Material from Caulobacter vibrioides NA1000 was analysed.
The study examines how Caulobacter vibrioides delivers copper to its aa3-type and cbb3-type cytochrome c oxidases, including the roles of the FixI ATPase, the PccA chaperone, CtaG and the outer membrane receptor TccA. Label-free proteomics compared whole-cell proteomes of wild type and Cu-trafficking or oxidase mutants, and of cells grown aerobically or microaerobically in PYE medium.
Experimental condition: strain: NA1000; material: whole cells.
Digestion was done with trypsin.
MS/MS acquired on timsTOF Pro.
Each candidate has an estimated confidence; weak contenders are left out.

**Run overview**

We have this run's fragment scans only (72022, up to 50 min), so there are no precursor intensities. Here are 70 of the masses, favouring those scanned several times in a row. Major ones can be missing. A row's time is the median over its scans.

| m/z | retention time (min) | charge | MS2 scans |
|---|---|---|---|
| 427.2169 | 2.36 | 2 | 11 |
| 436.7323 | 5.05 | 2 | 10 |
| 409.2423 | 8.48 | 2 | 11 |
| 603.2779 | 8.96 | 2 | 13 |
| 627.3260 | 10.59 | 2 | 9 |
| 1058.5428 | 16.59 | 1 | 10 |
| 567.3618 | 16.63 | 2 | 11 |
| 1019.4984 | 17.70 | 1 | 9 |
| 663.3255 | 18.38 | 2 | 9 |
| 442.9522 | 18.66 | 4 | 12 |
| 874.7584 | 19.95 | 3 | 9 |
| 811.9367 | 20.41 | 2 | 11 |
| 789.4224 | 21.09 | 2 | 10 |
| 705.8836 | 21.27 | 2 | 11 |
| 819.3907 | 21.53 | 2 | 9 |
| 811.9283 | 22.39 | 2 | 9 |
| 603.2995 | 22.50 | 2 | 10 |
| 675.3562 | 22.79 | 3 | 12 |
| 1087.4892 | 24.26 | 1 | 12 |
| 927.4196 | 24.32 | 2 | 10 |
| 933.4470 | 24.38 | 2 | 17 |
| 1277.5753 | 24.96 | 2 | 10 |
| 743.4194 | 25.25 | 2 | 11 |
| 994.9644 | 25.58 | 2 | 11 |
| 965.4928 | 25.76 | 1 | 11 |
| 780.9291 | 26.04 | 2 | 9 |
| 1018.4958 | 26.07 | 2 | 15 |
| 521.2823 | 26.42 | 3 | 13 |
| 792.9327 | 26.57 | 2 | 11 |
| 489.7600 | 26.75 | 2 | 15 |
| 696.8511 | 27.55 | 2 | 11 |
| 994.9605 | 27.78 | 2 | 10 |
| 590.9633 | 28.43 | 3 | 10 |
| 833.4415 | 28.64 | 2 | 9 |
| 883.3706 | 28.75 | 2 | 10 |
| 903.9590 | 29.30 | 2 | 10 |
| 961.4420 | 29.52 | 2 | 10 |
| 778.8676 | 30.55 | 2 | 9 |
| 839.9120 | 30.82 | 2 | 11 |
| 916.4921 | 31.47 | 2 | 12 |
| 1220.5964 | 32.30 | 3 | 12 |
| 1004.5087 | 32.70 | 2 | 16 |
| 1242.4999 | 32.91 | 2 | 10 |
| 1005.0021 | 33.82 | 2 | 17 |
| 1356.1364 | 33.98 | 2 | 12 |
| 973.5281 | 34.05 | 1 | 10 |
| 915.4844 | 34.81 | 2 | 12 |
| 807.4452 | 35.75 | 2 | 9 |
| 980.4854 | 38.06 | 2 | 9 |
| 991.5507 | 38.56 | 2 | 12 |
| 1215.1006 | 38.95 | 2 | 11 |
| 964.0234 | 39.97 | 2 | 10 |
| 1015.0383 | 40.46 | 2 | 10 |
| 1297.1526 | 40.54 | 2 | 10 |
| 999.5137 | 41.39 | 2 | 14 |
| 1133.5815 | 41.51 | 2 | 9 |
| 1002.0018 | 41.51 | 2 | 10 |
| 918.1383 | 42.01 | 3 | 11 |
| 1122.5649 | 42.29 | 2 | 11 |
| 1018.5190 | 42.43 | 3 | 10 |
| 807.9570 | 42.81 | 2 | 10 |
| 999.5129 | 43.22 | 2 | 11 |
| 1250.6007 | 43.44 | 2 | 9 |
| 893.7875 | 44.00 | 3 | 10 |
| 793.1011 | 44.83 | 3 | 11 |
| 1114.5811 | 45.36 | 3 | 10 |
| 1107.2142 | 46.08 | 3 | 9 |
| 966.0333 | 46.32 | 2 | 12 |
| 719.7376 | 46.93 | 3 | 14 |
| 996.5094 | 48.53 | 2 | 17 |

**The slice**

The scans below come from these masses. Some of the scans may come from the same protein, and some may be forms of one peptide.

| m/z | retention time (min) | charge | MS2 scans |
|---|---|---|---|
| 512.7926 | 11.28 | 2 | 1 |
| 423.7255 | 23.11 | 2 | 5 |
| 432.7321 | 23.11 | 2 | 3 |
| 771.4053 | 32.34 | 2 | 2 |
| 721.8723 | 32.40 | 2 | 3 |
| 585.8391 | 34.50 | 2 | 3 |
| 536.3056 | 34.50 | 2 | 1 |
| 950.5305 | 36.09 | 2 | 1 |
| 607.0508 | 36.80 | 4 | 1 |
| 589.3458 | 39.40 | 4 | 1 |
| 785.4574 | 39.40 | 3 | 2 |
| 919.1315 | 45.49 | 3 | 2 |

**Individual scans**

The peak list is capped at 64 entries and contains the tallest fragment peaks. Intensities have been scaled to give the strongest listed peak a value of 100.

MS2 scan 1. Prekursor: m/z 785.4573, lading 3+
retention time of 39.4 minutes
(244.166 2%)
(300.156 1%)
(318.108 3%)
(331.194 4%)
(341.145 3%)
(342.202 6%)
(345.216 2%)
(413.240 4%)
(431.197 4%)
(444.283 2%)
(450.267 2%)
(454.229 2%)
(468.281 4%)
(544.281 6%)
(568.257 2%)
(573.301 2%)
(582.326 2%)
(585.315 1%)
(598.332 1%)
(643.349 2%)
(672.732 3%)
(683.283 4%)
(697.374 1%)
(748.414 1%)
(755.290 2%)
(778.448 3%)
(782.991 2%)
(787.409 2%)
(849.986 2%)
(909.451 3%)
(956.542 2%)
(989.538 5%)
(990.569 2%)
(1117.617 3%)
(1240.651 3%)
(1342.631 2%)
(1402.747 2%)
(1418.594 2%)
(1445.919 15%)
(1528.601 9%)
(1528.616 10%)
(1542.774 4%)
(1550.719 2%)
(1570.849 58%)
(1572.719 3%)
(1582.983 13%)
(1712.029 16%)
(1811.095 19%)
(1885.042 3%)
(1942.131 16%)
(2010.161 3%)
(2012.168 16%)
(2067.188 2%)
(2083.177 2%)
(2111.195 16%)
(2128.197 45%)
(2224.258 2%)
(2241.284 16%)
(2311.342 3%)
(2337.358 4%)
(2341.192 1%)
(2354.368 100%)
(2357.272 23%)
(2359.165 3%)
Likeliest peptide: LLDAMVEHPILVNRPIVVTPK (99%)
Source protein: Arsenate reductase (CCNA_01571, A0A0H3C8A8)
Explained peaks: y2 = 244.17; int(LDA) = 300.16; b3 = 342.20; y3 = 345.22; b4 = 413.24; int(LDAM) = 431.20; y4 = 444.28; b5 = 544.28; b6 = 643.35; y14-H2O(2+) = 782.99; b8 = 909.45; y13 = 1445.92; y14 = 1582.98; y15 = 1712.03; y16 = 1811.10; y17 = 1942.13; b18 = 2010.16; b19 = 2111.20; y19 = 2128.20; y20-NH3 = 2224.26; y20 = 2241.28; precursor = 2354.37

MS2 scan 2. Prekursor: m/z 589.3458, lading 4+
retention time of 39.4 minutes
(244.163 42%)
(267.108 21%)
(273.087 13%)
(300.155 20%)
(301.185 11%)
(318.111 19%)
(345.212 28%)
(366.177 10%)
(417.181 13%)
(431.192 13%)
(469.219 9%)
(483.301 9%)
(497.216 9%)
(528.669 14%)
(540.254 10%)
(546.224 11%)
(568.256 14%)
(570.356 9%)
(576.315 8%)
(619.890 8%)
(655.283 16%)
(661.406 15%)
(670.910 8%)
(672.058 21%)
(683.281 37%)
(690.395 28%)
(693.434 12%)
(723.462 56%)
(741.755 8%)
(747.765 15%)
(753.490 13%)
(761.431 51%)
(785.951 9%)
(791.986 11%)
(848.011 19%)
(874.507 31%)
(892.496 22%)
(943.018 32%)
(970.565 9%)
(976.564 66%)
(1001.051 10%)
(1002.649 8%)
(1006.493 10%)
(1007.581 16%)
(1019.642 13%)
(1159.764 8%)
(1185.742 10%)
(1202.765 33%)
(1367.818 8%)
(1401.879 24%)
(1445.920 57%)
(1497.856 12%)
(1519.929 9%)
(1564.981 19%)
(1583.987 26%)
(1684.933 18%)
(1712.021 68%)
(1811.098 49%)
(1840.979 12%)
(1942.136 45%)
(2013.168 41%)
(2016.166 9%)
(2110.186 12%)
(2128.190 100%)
The same neutral mass as scan 1, at another charge and at about the same time. Shared peaks include that scan's y2, y3, y13, y15, y16, y17 and y19.
Likeliest peptide: LLDAMVEHPILVNRPIVVTPK (99%)
Source protein: Arsenate reductase (CCNA_01571, A0A0H3C8A8)
Explained peaks: y2 = 244.16; int(EH) = 267.11; int(LDA) = 300.16; int(DAM) = 318.11; y3 = 345.21; int(VEH) = 366.18; int(DAMV) = 417.18; int(LDAM) = 431.19; int(LVNR) = 483.30; int(MVEH) = 497.22; y13(2+) = 723.46; y20(3+) = 747.77; y7 = 753.49; y14(2+) = 791.99; y15-NH3(2+) = 848.01; b9 = 1006.49; y13 = 1445.92; y14-H2O = 1564.98; y15 = 1712.02; y16 = 1811.10; y17 = 1942.14; y18 = 2013.17; y19-H2O = 2110.19; y19 = 2128.19

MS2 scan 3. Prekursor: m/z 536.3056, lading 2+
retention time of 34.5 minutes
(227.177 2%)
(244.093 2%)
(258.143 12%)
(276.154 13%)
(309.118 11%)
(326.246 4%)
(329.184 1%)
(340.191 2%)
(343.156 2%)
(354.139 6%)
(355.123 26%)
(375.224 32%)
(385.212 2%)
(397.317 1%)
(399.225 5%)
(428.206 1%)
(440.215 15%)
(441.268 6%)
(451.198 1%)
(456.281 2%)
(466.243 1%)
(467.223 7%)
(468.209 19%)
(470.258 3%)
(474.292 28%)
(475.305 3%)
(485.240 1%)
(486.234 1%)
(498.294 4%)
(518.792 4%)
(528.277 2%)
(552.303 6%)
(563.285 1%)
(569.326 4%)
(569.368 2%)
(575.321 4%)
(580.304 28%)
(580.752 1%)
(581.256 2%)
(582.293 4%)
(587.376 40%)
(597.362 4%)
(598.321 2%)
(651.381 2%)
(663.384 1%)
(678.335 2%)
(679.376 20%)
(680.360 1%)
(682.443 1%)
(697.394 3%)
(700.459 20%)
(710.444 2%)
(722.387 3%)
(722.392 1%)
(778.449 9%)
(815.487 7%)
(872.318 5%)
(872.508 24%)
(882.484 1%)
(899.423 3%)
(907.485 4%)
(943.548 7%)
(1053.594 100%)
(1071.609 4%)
Likeliest peptide: QAGDLLVVEK (99%)
Source protein: Large ribosomal subunit protein bL21 (rplU, Q9ABB2)
Explained peaks: int(LL) = 227.18; int(AGD) = 244.09; y2-H2O = 258.14; y2 = 276.15; int(LLV) = 326.25; b4-H2O = 354.14; b4-NH3 = 355.12; y3 = 375.22; int(GDLL) = 399.23; int(DLLV) = 441.27; y4-H2O = 456.28; b5-H2O = 467.22; b5-NH3 = 468.21; y4 = 474.29; b5 = 485.24; y5-H2O = 569.37; b6-H2O = 580.30; y5 = 587.38; b6 = 598.32; b7-H2O = 679.38; b7-NH3 = 680.36; y6-H2O = 682.44; b7 = 697.39; y6 = 700.46; b8-H2O = 778.45; y7 = 815.49; y8 = 872.51; b9-H2O = 907.49; y9 = 943.55; precursor = 1071.61

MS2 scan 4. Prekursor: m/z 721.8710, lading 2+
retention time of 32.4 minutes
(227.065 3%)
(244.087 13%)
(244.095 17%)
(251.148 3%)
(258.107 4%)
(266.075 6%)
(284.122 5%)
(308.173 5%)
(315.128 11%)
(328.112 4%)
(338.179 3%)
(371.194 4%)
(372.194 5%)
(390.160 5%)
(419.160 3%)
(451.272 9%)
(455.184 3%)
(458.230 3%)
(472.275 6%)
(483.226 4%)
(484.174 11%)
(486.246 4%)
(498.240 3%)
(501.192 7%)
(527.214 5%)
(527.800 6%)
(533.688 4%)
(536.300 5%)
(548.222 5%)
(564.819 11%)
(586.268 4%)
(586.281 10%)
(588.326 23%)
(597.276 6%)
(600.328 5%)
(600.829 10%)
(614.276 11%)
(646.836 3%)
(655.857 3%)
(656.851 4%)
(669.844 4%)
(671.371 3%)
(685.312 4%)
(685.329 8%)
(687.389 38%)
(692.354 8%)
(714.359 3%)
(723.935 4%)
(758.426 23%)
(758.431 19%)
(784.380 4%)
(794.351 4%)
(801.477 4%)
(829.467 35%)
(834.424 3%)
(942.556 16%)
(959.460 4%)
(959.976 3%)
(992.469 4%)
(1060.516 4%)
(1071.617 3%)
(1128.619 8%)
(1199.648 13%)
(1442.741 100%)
Likeliest peptide: DQAGELAAVHIYR (99%)
Source protein: 3-demethoxyubiquinol 3-hydroxylase (coq7, A0A0H3C8N7)
Explained peaks: b2-NH3 = 227.07; b2 = 244.10; int(HI) = 251.15; int(AGE) = 258.11; int(AVH) = 308.17; b3 = 315.13; y2 = 338.18; int(AGEL) = 371.19; y3 = 451.27; b5-NH3 = 484.17; b5 = 501.19; y9(2+) = 536.30; y10(2+) = 564.82; a6 = 586.28; y4 = 588.33; y11(2+) = 600.33; b6 = 614.28; y12-NH3(2+) = 655.86; b7 = 685.31; y5 = 687.39; y6 = 758.43; y7 = 829.47; y8 = 942.56; b10 = 992.47; y10 = 1128.62; y11 = 1199.65; precursor = 1442.74

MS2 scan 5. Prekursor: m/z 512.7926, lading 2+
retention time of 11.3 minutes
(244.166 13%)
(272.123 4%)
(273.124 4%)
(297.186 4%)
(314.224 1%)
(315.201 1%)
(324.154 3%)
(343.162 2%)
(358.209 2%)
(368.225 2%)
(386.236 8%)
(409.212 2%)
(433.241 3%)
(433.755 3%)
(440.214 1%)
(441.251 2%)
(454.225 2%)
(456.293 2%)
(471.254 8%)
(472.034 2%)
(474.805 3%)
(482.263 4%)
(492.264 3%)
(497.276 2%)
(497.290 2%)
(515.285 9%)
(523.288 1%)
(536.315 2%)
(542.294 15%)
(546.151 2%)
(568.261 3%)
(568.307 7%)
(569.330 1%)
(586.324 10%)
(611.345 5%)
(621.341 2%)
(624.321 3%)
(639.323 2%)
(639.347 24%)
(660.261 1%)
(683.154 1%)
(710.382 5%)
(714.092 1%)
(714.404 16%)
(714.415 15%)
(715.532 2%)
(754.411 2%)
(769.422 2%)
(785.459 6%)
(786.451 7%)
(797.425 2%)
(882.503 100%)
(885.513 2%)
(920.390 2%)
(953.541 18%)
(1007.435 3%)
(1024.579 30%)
Likeliest peptide: AAPAKAEAAPK (99%)
Source protein: Large ribosomal subunit protein bL21 (rplU, Q9ABB2)
Explained peaks: y2 = 244.17; int(AEA) = 272.12; y3 = 315.20; int(AEAA) = 343.16; y4 = 386.24; y9-NH3(2+) = 433.24; y5-H2O = 497.28; y5 = 515.29; y6-H2O = 568.31; y6 = 586.32; b7-H2O = 621.34; b7 = 639.35; b8 = 710.38; y7 = 714.42; y8 = 785.46; y9 = 882.50; y10 = 953.54; precursor = 1024.58

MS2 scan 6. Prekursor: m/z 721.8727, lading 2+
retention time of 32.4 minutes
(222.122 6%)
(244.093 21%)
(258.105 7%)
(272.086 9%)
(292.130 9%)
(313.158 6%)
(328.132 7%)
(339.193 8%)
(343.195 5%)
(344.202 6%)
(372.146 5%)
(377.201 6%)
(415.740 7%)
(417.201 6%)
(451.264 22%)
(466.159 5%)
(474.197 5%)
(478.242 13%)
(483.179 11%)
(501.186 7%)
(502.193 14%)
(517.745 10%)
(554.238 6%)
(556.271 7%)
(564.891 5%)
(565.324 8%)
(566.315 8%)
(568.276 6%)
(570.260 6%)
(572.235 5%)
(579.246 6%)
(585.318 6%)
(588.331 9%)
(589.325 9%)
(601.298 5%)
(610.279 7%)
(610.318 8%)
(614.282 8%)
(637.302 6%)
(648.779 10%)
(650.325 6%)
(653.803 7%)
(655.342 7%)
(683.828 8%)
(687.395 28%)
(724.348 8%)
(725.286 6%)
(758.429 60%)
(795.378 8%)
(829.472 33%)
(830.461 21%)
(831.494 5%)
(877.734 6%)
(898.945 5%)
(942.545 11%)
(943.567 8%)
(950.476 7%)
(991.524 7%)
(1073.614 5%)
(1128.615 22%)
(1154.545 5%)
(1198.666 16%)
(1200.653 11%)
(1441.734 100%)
Same precursor as scan 4 and at about the same time. Recurring here: that scan's b6, y3, y4, y5, y6, y7, y8 and y10.
Likeliest peptide: DQAGELAAVHIYR (99%)
Source protein: 3-demethoxyubiquinol 3-hydroxylase (coq7, A0A0H3C8N7)
Explained peaks: b2 = 244.09; b4 = 372.15; y3 = 451.26; b5-H2O = 483.18; b5 = 501.19; y4 = 588.33; b6 = 614.28; y12-H2O(2+) = 655.34; y5 = 687.40; y6 = 758.43; y7 = 829.47; y8 = 942.55; y10 = 1128.62

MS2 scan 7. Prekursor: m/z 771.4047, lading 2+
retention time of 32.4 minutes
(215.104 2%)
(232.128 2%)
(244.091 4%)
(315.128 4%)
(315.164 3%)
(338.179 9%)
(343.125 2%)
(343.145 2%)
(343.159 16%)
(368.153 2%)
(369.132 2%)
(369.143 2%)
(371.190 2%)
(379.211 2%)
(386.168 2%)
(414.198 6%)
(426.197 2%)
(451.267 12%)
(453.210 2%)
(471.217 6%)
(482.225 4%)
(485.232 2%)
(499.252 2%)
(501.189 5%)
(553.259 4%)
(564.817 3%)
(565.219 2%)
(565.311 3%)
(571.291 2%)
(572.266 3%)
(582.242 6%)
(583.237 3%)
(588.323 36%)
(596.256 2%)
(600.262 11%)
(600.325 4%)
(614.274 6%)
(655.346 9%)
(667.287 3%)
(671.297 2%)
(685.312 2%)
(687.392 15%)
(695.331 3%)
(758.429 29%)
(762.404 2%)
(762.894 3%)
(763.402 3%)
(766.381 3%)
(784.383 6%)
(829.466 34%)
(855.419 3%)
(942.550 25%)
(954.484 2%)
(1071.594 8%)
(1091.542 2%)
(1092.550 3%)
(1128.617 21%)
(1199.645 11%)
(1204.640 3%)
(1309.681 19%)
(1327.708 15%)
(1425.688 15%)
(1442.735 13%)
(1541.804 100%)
Relative to scan 6, the neutral mass is about 99.06 Da heavier. The peaks in common include scan 6's y3, y4, y5, y6, y7, y8 and y10. Moved by the same mass: that scan's b2 to 343.16 (b3 here), b4 to 471.22 (b5 here), b5 to 600.26 (b6 here).
Likeliest peptide: VDQAGELAAVHIYR (99%)
Source protein: 3-demethoxyubiquinol 3-hydroxylase (coq7, A0A0H3C8N7)
Explained peaks: b2 = 215.10; int(DQ) = 244.09; int(DQA) = 315.13; a3 = 315.16; y2 = 338.18; b3 = 343.16; int(AGEL) = 371.19; int(AAVH) = 379.21; int(QAGE) = 386.17; b4 = 414.20; y3 = 451.27; b5-H2O = 453.21; b5 = 471.22; y10(2+) = 564.82; y4-NH3 = 571.29; a6 = 572.27; b6-H2O = 582.24; b6-NH3 = 583.24; y4 = 588.32; b6 = 600.26; y11(2+) = 600.33; y12-H2O(2+) = 655.35; y5 = 687.39; b7-H2O = 695.33; y6 = 758.43; precursor-H2O(2+) = 762.40; precursor-NH3(2+) = 762.89; precursor-NH3(2+) 13C = 763.40; b8-H2O = 766.38; b8 = 784.38; y7 = 829.47; b9 = 855.42; y8 = 942.55; b10 = 954.48; y9 = 1071.59; b11 = 1091.54; y10 = 1128.62; y11 = 1199.65; b12 = 1204.64; y12-H2O = 1309.68; y12 = 1327.71; y13-NH3 = 1425.69; y13 = 1442.74; precursor = 1541.80

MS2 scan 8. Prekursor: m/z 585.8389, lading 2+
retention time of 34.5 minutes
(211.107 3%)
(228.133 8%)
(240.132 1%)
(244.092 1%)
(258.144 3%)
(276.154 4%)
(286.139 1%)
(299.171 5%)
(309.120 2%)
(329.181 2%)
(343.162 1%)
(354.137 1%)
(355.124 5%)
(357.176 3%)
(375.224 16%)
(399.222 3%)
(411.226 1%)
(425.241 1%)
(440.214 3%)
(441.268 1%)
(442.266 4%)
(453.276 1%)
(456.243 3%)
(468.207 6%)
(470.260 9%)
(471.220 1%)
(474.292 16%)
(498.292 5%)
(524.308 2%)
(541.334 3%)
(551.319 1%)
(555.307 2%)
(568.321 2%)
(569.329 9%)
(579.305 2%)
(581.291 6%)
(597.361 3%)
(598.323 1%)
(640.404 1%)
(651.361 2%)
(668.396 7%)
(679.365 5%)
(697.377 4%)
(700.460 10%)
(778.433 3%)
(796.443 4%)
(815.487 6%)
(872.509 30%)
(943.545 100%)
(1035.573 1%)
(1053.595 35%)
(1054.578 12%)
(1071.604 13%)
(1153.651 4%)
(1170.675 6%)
Relative to scan 3, this peptide measures about 99.07 Da heavier. Recurring here: that scan's y2, y3, y4, y6, y7, y8 and y9.
Likeliest peptide: VQAGDLLVVEK (99%)
Source protein: Large ribosomal subunit protein bL21 (rplU, Q9ABB2)
Explained peaks: b2-NH3 = 211.11; b2 = 228.13; int(AGD) = 244.09; y2-H2O = 258.14; y2 = 276.15; int(GDL) = 286.14; b3 = 299.17; int(AGDL) = 357.18; y3 = 375.22; int(GDLL) = 399.22; int(DLLV) = 441.27; b5 = 471.22; y4 = 474.29; y6 = 700.46; y7 = 815.49; y8 = 872.51; y9 = 943.55; y10-H2O = 1053.60; y10-NH3 = 1054.58; y10 = 1071.60; precursor = 1170.68

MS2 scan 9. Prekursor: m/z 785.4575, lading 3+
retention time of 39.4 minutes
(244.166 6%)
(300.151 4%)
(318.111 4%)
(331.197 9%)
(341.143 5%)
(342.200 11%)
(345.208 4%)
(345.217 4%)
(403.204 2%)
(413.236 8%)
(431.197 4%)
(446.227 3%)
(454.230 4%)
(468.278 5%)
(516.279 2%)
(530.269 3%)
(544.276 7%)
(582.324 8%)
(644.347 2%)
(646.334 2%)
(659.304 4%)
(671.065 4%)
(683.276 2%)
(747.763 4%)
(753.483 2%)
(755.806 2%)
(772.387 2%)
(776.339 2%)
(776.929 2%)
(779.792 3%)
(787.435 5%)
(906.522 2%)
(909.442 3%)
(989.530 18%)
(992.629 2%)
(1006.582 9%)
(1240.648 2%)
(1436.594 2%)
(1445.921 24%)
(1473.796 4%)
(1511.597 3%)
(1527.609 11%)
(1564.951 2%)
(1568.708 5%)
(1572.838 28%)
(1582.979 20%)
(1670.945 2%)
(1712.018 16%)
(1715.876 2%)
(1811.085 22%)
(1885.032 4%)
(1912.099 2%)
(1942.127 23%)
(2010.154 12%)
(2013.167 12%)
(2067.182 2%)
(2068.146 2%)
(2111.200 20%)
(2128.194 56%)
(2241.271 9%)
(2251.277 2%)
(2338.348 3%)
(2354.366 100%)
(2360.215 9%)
Same precursor as scan 1 and at about the same time. The peaks in common include that scan's y3, y13, y14, y15, y16, y17, y19 and y20.
Likeliest peptide: LLDAMVEHPILVNRPIVVTPK (99%)
Source protein: Arsenate reductase (CCNA_01571, A0A0H3C8A8)
Explained peaks: y2 = 244.17; int(DAM) = 318.11; b3 = 342.20; y3 = 345.22; b4 = 413.24; int(LDAM) = 431.20; b8-H2O(2+) = 446.23; b5 = 544.28; y20(3+) = 747.76; y7 = 753.48; b7 = 772.39; precursor-NH3(3+) = 779.79; b16(2+) = 906.52; b8 = 909.44; y13 = 1445.92; y14-H2O = 1564.95; y14 = 1582.98; y15 = 1712.02; y16 = 1811.09; y17 = 1942.13; b18 = 2010.15; y18 = 2013.17; b19 = 2111.20; y19 = 2128.19; y20 = 2241.27; precursor = 2354.37

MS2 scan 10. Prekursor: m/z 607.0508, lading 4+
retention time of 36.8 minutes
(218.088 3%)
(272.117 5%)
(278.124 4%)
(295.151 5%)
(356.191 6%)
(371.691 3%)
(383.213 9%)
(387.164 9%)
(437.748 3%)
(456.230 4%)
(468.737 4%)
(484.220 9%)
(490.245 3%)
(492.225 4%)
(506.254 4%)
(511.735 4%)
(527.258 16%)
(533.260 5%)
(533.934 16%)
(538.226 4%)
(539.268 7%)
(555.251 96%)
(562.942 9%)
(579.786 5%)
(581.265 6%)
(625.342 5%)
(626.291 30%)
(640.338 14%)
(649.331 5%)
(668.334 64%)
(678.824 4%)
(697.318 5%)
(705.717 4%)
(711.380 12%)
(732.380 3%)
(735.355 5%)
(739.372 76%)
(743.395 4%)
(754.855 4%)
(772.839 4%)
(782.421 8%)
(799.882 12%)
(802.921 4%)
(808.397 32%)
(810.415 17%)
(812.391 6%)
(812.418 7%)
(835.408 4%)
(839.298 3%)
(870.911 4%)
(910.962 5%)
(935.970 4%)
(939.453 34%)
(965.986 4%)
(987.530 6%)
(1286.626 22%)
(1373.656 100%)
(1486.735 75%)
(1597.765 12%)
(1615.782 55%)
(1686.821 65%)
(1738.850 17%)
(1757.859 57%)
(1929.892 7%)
Likeliest peptide: DRDPALAAELSQFRDDELAHR (99%)
Source protein: 3-demethoxyubiquinol 3-hydroxylase (coq7, A0A0H3C8N7)
Explained peaks: b5(2+) = 278.12; y2-NH3 = 295.15; y3 = 383.21; b3 = 387.16; b4 = 484.22; y8(2+) = 506.25; a5 = 527.26; b5-NH3 = 538.23; y13(3+) = 539.27; b5 = 555.25; y14(3+) = 562.94; y9(2+) = 579.79; y5 = 625.34; a6 = 640.34; b6 = 668.33; y11-NH3(2+) = 678.82; a7 = 711.38; y12-NH3(2+) = 735.36; b7 = 739.37; a8 = 782.42; y13-NH3(2+) = 799.88; y13(2+) = 808.40; b8 = 810.42; y14-NH3(2+) = 835.41; y15-NH3(2+) = 870.91; y16(2+) = 935.97; b9 = 939.45; y10 = 1286.63; y11 = 1373.66; y12 = 1486.74; y13-H2O = 1597.77; y13 = 1615.78; y14 = 1686.82; y15 = 1757.86; b17 = 1929.89

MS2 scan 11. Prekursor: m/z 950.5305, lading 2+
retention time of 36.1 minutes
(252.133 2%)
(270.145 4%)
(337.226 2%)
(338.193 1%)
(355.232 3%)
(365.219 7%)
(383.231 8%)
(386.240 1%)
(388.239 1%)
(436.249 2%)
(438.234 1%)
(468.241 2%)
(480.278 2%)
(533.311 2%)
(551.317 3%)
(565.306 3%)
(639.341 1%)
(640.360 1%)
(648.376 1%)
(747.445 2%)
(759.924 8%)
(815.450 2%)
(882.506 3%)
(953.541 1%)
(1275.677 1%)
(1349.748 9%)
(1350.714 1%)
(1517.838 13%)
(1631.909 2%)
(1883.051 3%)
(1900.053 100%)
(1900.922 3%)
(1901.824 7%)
Against scan 5, the neutral mass is about 875.48 Da heavier. Shared peaks include scan 5's y4, y9 and y10.
Likeliest peptide: PATIPAPVEAAPAKAEAAPK (90%)
Source protein: Large ribosomal subunit protein bL21 (rplU, Q9ABB2)
Explained peaks: b3-H2O = 252.13; b3 = 270.15; a4 = 355.23; b4-H2O = 365.22; b4 = 383.23; y4 = 386.24; b5 = 480.28; b6-H2O = 533.31; b6 = 551.32; b7 = 648.38; b8 = 747.45; y9 = 882.51; y10 = 953.54; y14 = 1349.75; y16 = 1517.84; precursor = 1900.05

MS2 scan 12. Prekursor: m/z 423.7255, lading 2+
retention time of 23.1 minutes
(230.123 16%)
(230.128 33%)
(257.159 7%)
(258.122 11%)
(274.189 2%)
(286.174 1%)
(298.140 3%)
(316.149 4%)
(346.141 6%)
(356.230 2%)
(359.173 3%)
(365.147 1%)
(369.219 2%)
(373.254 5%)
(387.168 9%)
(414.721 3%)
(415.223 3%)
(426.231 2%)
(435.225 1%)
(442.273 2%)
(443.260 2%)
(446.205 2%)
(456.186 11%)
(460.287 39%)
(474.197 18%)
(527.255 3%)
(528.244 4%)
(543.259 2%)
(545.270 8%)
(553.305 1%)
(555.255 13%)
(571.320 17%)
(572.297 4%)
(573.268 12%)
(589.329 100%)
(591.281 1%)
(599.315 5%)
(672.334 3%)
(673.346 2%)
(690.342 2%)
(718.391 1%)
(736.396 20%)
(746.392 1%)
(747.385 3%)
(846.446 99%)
Likeliest peptide: no peptide assigned

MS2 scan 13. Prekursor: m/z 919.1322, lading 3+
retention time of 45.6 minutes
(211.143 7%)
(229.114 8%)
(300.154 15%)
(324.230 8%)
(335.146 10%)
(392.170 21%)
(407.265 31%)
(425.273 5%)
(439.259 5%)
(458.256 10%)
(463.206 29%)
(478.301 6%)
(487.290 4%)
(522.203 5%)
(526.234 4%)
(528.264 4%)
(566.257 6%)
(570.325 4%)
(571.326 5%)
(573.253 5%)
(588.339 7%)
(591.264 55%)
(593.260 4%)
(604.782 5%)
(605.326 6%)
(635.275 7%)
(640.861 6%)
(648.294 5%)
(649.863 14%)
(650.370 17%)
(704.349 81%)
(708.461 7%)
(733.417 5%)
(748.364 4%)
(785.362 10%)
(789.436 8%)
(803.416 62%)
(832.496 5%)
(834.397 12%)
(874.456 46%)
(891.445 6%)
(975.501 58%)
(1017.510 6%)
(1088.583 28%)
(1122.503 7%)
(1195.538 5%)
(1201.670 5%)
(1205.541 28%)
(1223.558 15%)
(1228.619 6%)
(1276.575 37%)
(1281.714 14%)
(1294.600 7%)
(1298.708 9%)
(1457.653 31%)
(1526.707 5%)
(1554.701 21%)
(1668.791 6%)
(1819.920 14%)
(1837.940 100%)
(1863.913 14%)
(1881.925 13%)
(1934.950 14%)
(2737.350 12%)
Likeliest peptide: DLAVEEGAHEATAYPLLTAVIQAGC(+57.02)R (99%)
Source protein: 3-demethoxyubiquinol 3-hydroxylase (coq7, A0A0H3C8N7)
Explained peaks: int(PL) = 211.14; b2 = 229.11; b3 = 300.15; int(PLL) = 324.23; y2 = 335.15; y3 = 392.17; int(PLLT) = 425.27; y4 = 463.21; int(YPLL) = 487.29; b10(2+) = 526.23; b5 = 528.26; y5 = 591.26; y12-H2O(2+) = 640.86; y12(2+) = 649.86; y12(2+) 13C = 650.37; y6 = 704.35; b8 = 785.36; y7 = 803.42; b16(2+) = 834.40; y8 = 874.46; y9 = 975.50; b20-H2O(2+) = 1017.51; y10 = 1088.58; b11 = 1122.50; y11 = 1201.67; b12-H2O = 1205.54; b12 = 1223.56; y23(2+) = 1228.62; b13-H2O = 1276.58; y12 = 1298.71; b14 = 1457.65; a15 = 1526.71; b15 = 1554.70; b18-H2O = 1863.91; b18 = 1881.93; b19-H2O = 1934.95
Further peaks fit a co-eluting peptide: EMFNILEEVKFPVDK (2+, m/z 919.47): y4 = 458.26; b4 = 522.20; y5 = 605.33; y6 = 733.42; b6 = 748.36

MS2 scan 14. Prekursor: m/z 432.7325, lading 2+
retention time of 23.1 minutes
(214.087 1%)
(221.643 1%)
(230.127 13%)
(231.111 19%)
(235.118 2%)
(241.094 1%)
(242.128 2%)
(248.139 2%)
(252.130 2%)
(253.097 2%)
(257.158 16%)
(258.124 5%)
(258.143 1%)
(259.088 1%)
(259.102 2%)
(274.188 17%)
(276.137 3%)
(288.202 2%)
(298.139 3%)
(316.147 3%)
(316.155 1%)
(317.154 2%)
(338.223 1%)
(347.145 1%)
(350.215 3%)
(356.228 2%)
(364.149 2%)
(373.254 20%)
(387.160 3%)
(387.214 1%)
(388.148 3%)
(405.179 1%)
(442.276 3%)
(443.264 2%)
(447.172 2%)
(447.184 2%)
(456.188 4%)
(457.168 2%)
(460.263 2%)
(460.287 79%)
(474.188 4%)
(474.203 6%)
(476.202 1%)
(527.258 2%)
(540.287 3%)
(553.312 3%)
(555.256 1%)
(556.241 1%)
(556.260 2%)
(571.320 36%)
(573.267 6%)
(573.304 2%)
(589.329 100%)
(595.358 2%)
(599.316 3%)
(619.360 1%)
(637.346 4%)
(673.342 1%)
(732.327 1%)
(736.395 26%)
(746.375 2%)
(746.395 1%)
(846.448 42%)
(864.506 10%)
Likeliest peptide: QFESVVR (99%)
Source protein: Large ribosomal subunit protein bL21 (rplU, Q9ABB2)
Explained peaks: y4-H2O(2+) = 221.64; a2 = 248.14; y2-NH3 = 257.16; b2-H2O = 258.12; y2 = 274.19; b2 = 276.14; y3-NH3 = 356.23; int(FES) = 364.15; y3 = 373.25; b3-H2O = 387.16; b3-NH3 = 388.15; b3 = 405.18; y4-H2O = 442.28; y4-NH3 = 443.26; y4 = 460.29; b4-H2O = 474.20; y5-H2O = 571.32; b5-H2O = 573.27; y5 = 589.33; y6 = 736.40

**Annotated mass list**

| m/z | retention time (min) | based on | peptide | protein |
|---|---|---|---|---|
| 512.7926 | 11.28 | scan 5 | AAPAKAEAAPK | rplU |
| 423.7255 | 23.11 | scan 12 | unknown | - |
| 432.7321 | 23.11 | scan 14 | QFESVVR | rplU |
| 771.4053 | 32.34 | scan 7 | VDQAGELAAVHIYR | coq7 |
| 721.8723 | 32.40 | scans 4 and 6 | DQAGELAAVHIYR | coq7 |
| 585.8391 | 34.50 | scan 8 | VQAGDLLVVEK | rplU |
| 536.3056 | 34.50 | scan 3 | QAGDLLVVEK | rplU |
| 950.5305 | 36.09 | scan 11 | PATIPAPVEAAPAKAEAAPK | rplU |
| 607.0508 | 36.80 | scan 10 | DRDPALAAELSQFRDDELAHR | coq7 |
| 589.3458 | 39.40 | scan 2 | LLDAMVEHPILVNRPIVVTPK | Arsenate reductase (A0A0H3C8A8) |
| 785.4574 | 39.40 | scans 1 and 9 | LLDAMVEHPILVNRPIVVTPK | Arsenate reductase (A0A0H3C8A8) |
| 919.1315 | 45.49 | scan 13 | DLAVEEGAHEATAYPLLTAVIQAGC(+57.02)R | coq7 |

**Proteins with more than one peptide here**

- Scans 3, 5, 8, 11 and 14: 5 peptides of Large ribosomal subunit protein bL21 (rplU, Q9ABB2). These scans cover residues 14-24, 91-97 and 135-154 of its 171 residues.
- Scans 4, 6, 7, 10 and 13: 4 peptides of 3-demethoxyubiquinol 3-hydroxylase (coq7, A0A0H3C8N7). These scans cover residues 24-37 and 131-177 of its 186 residues.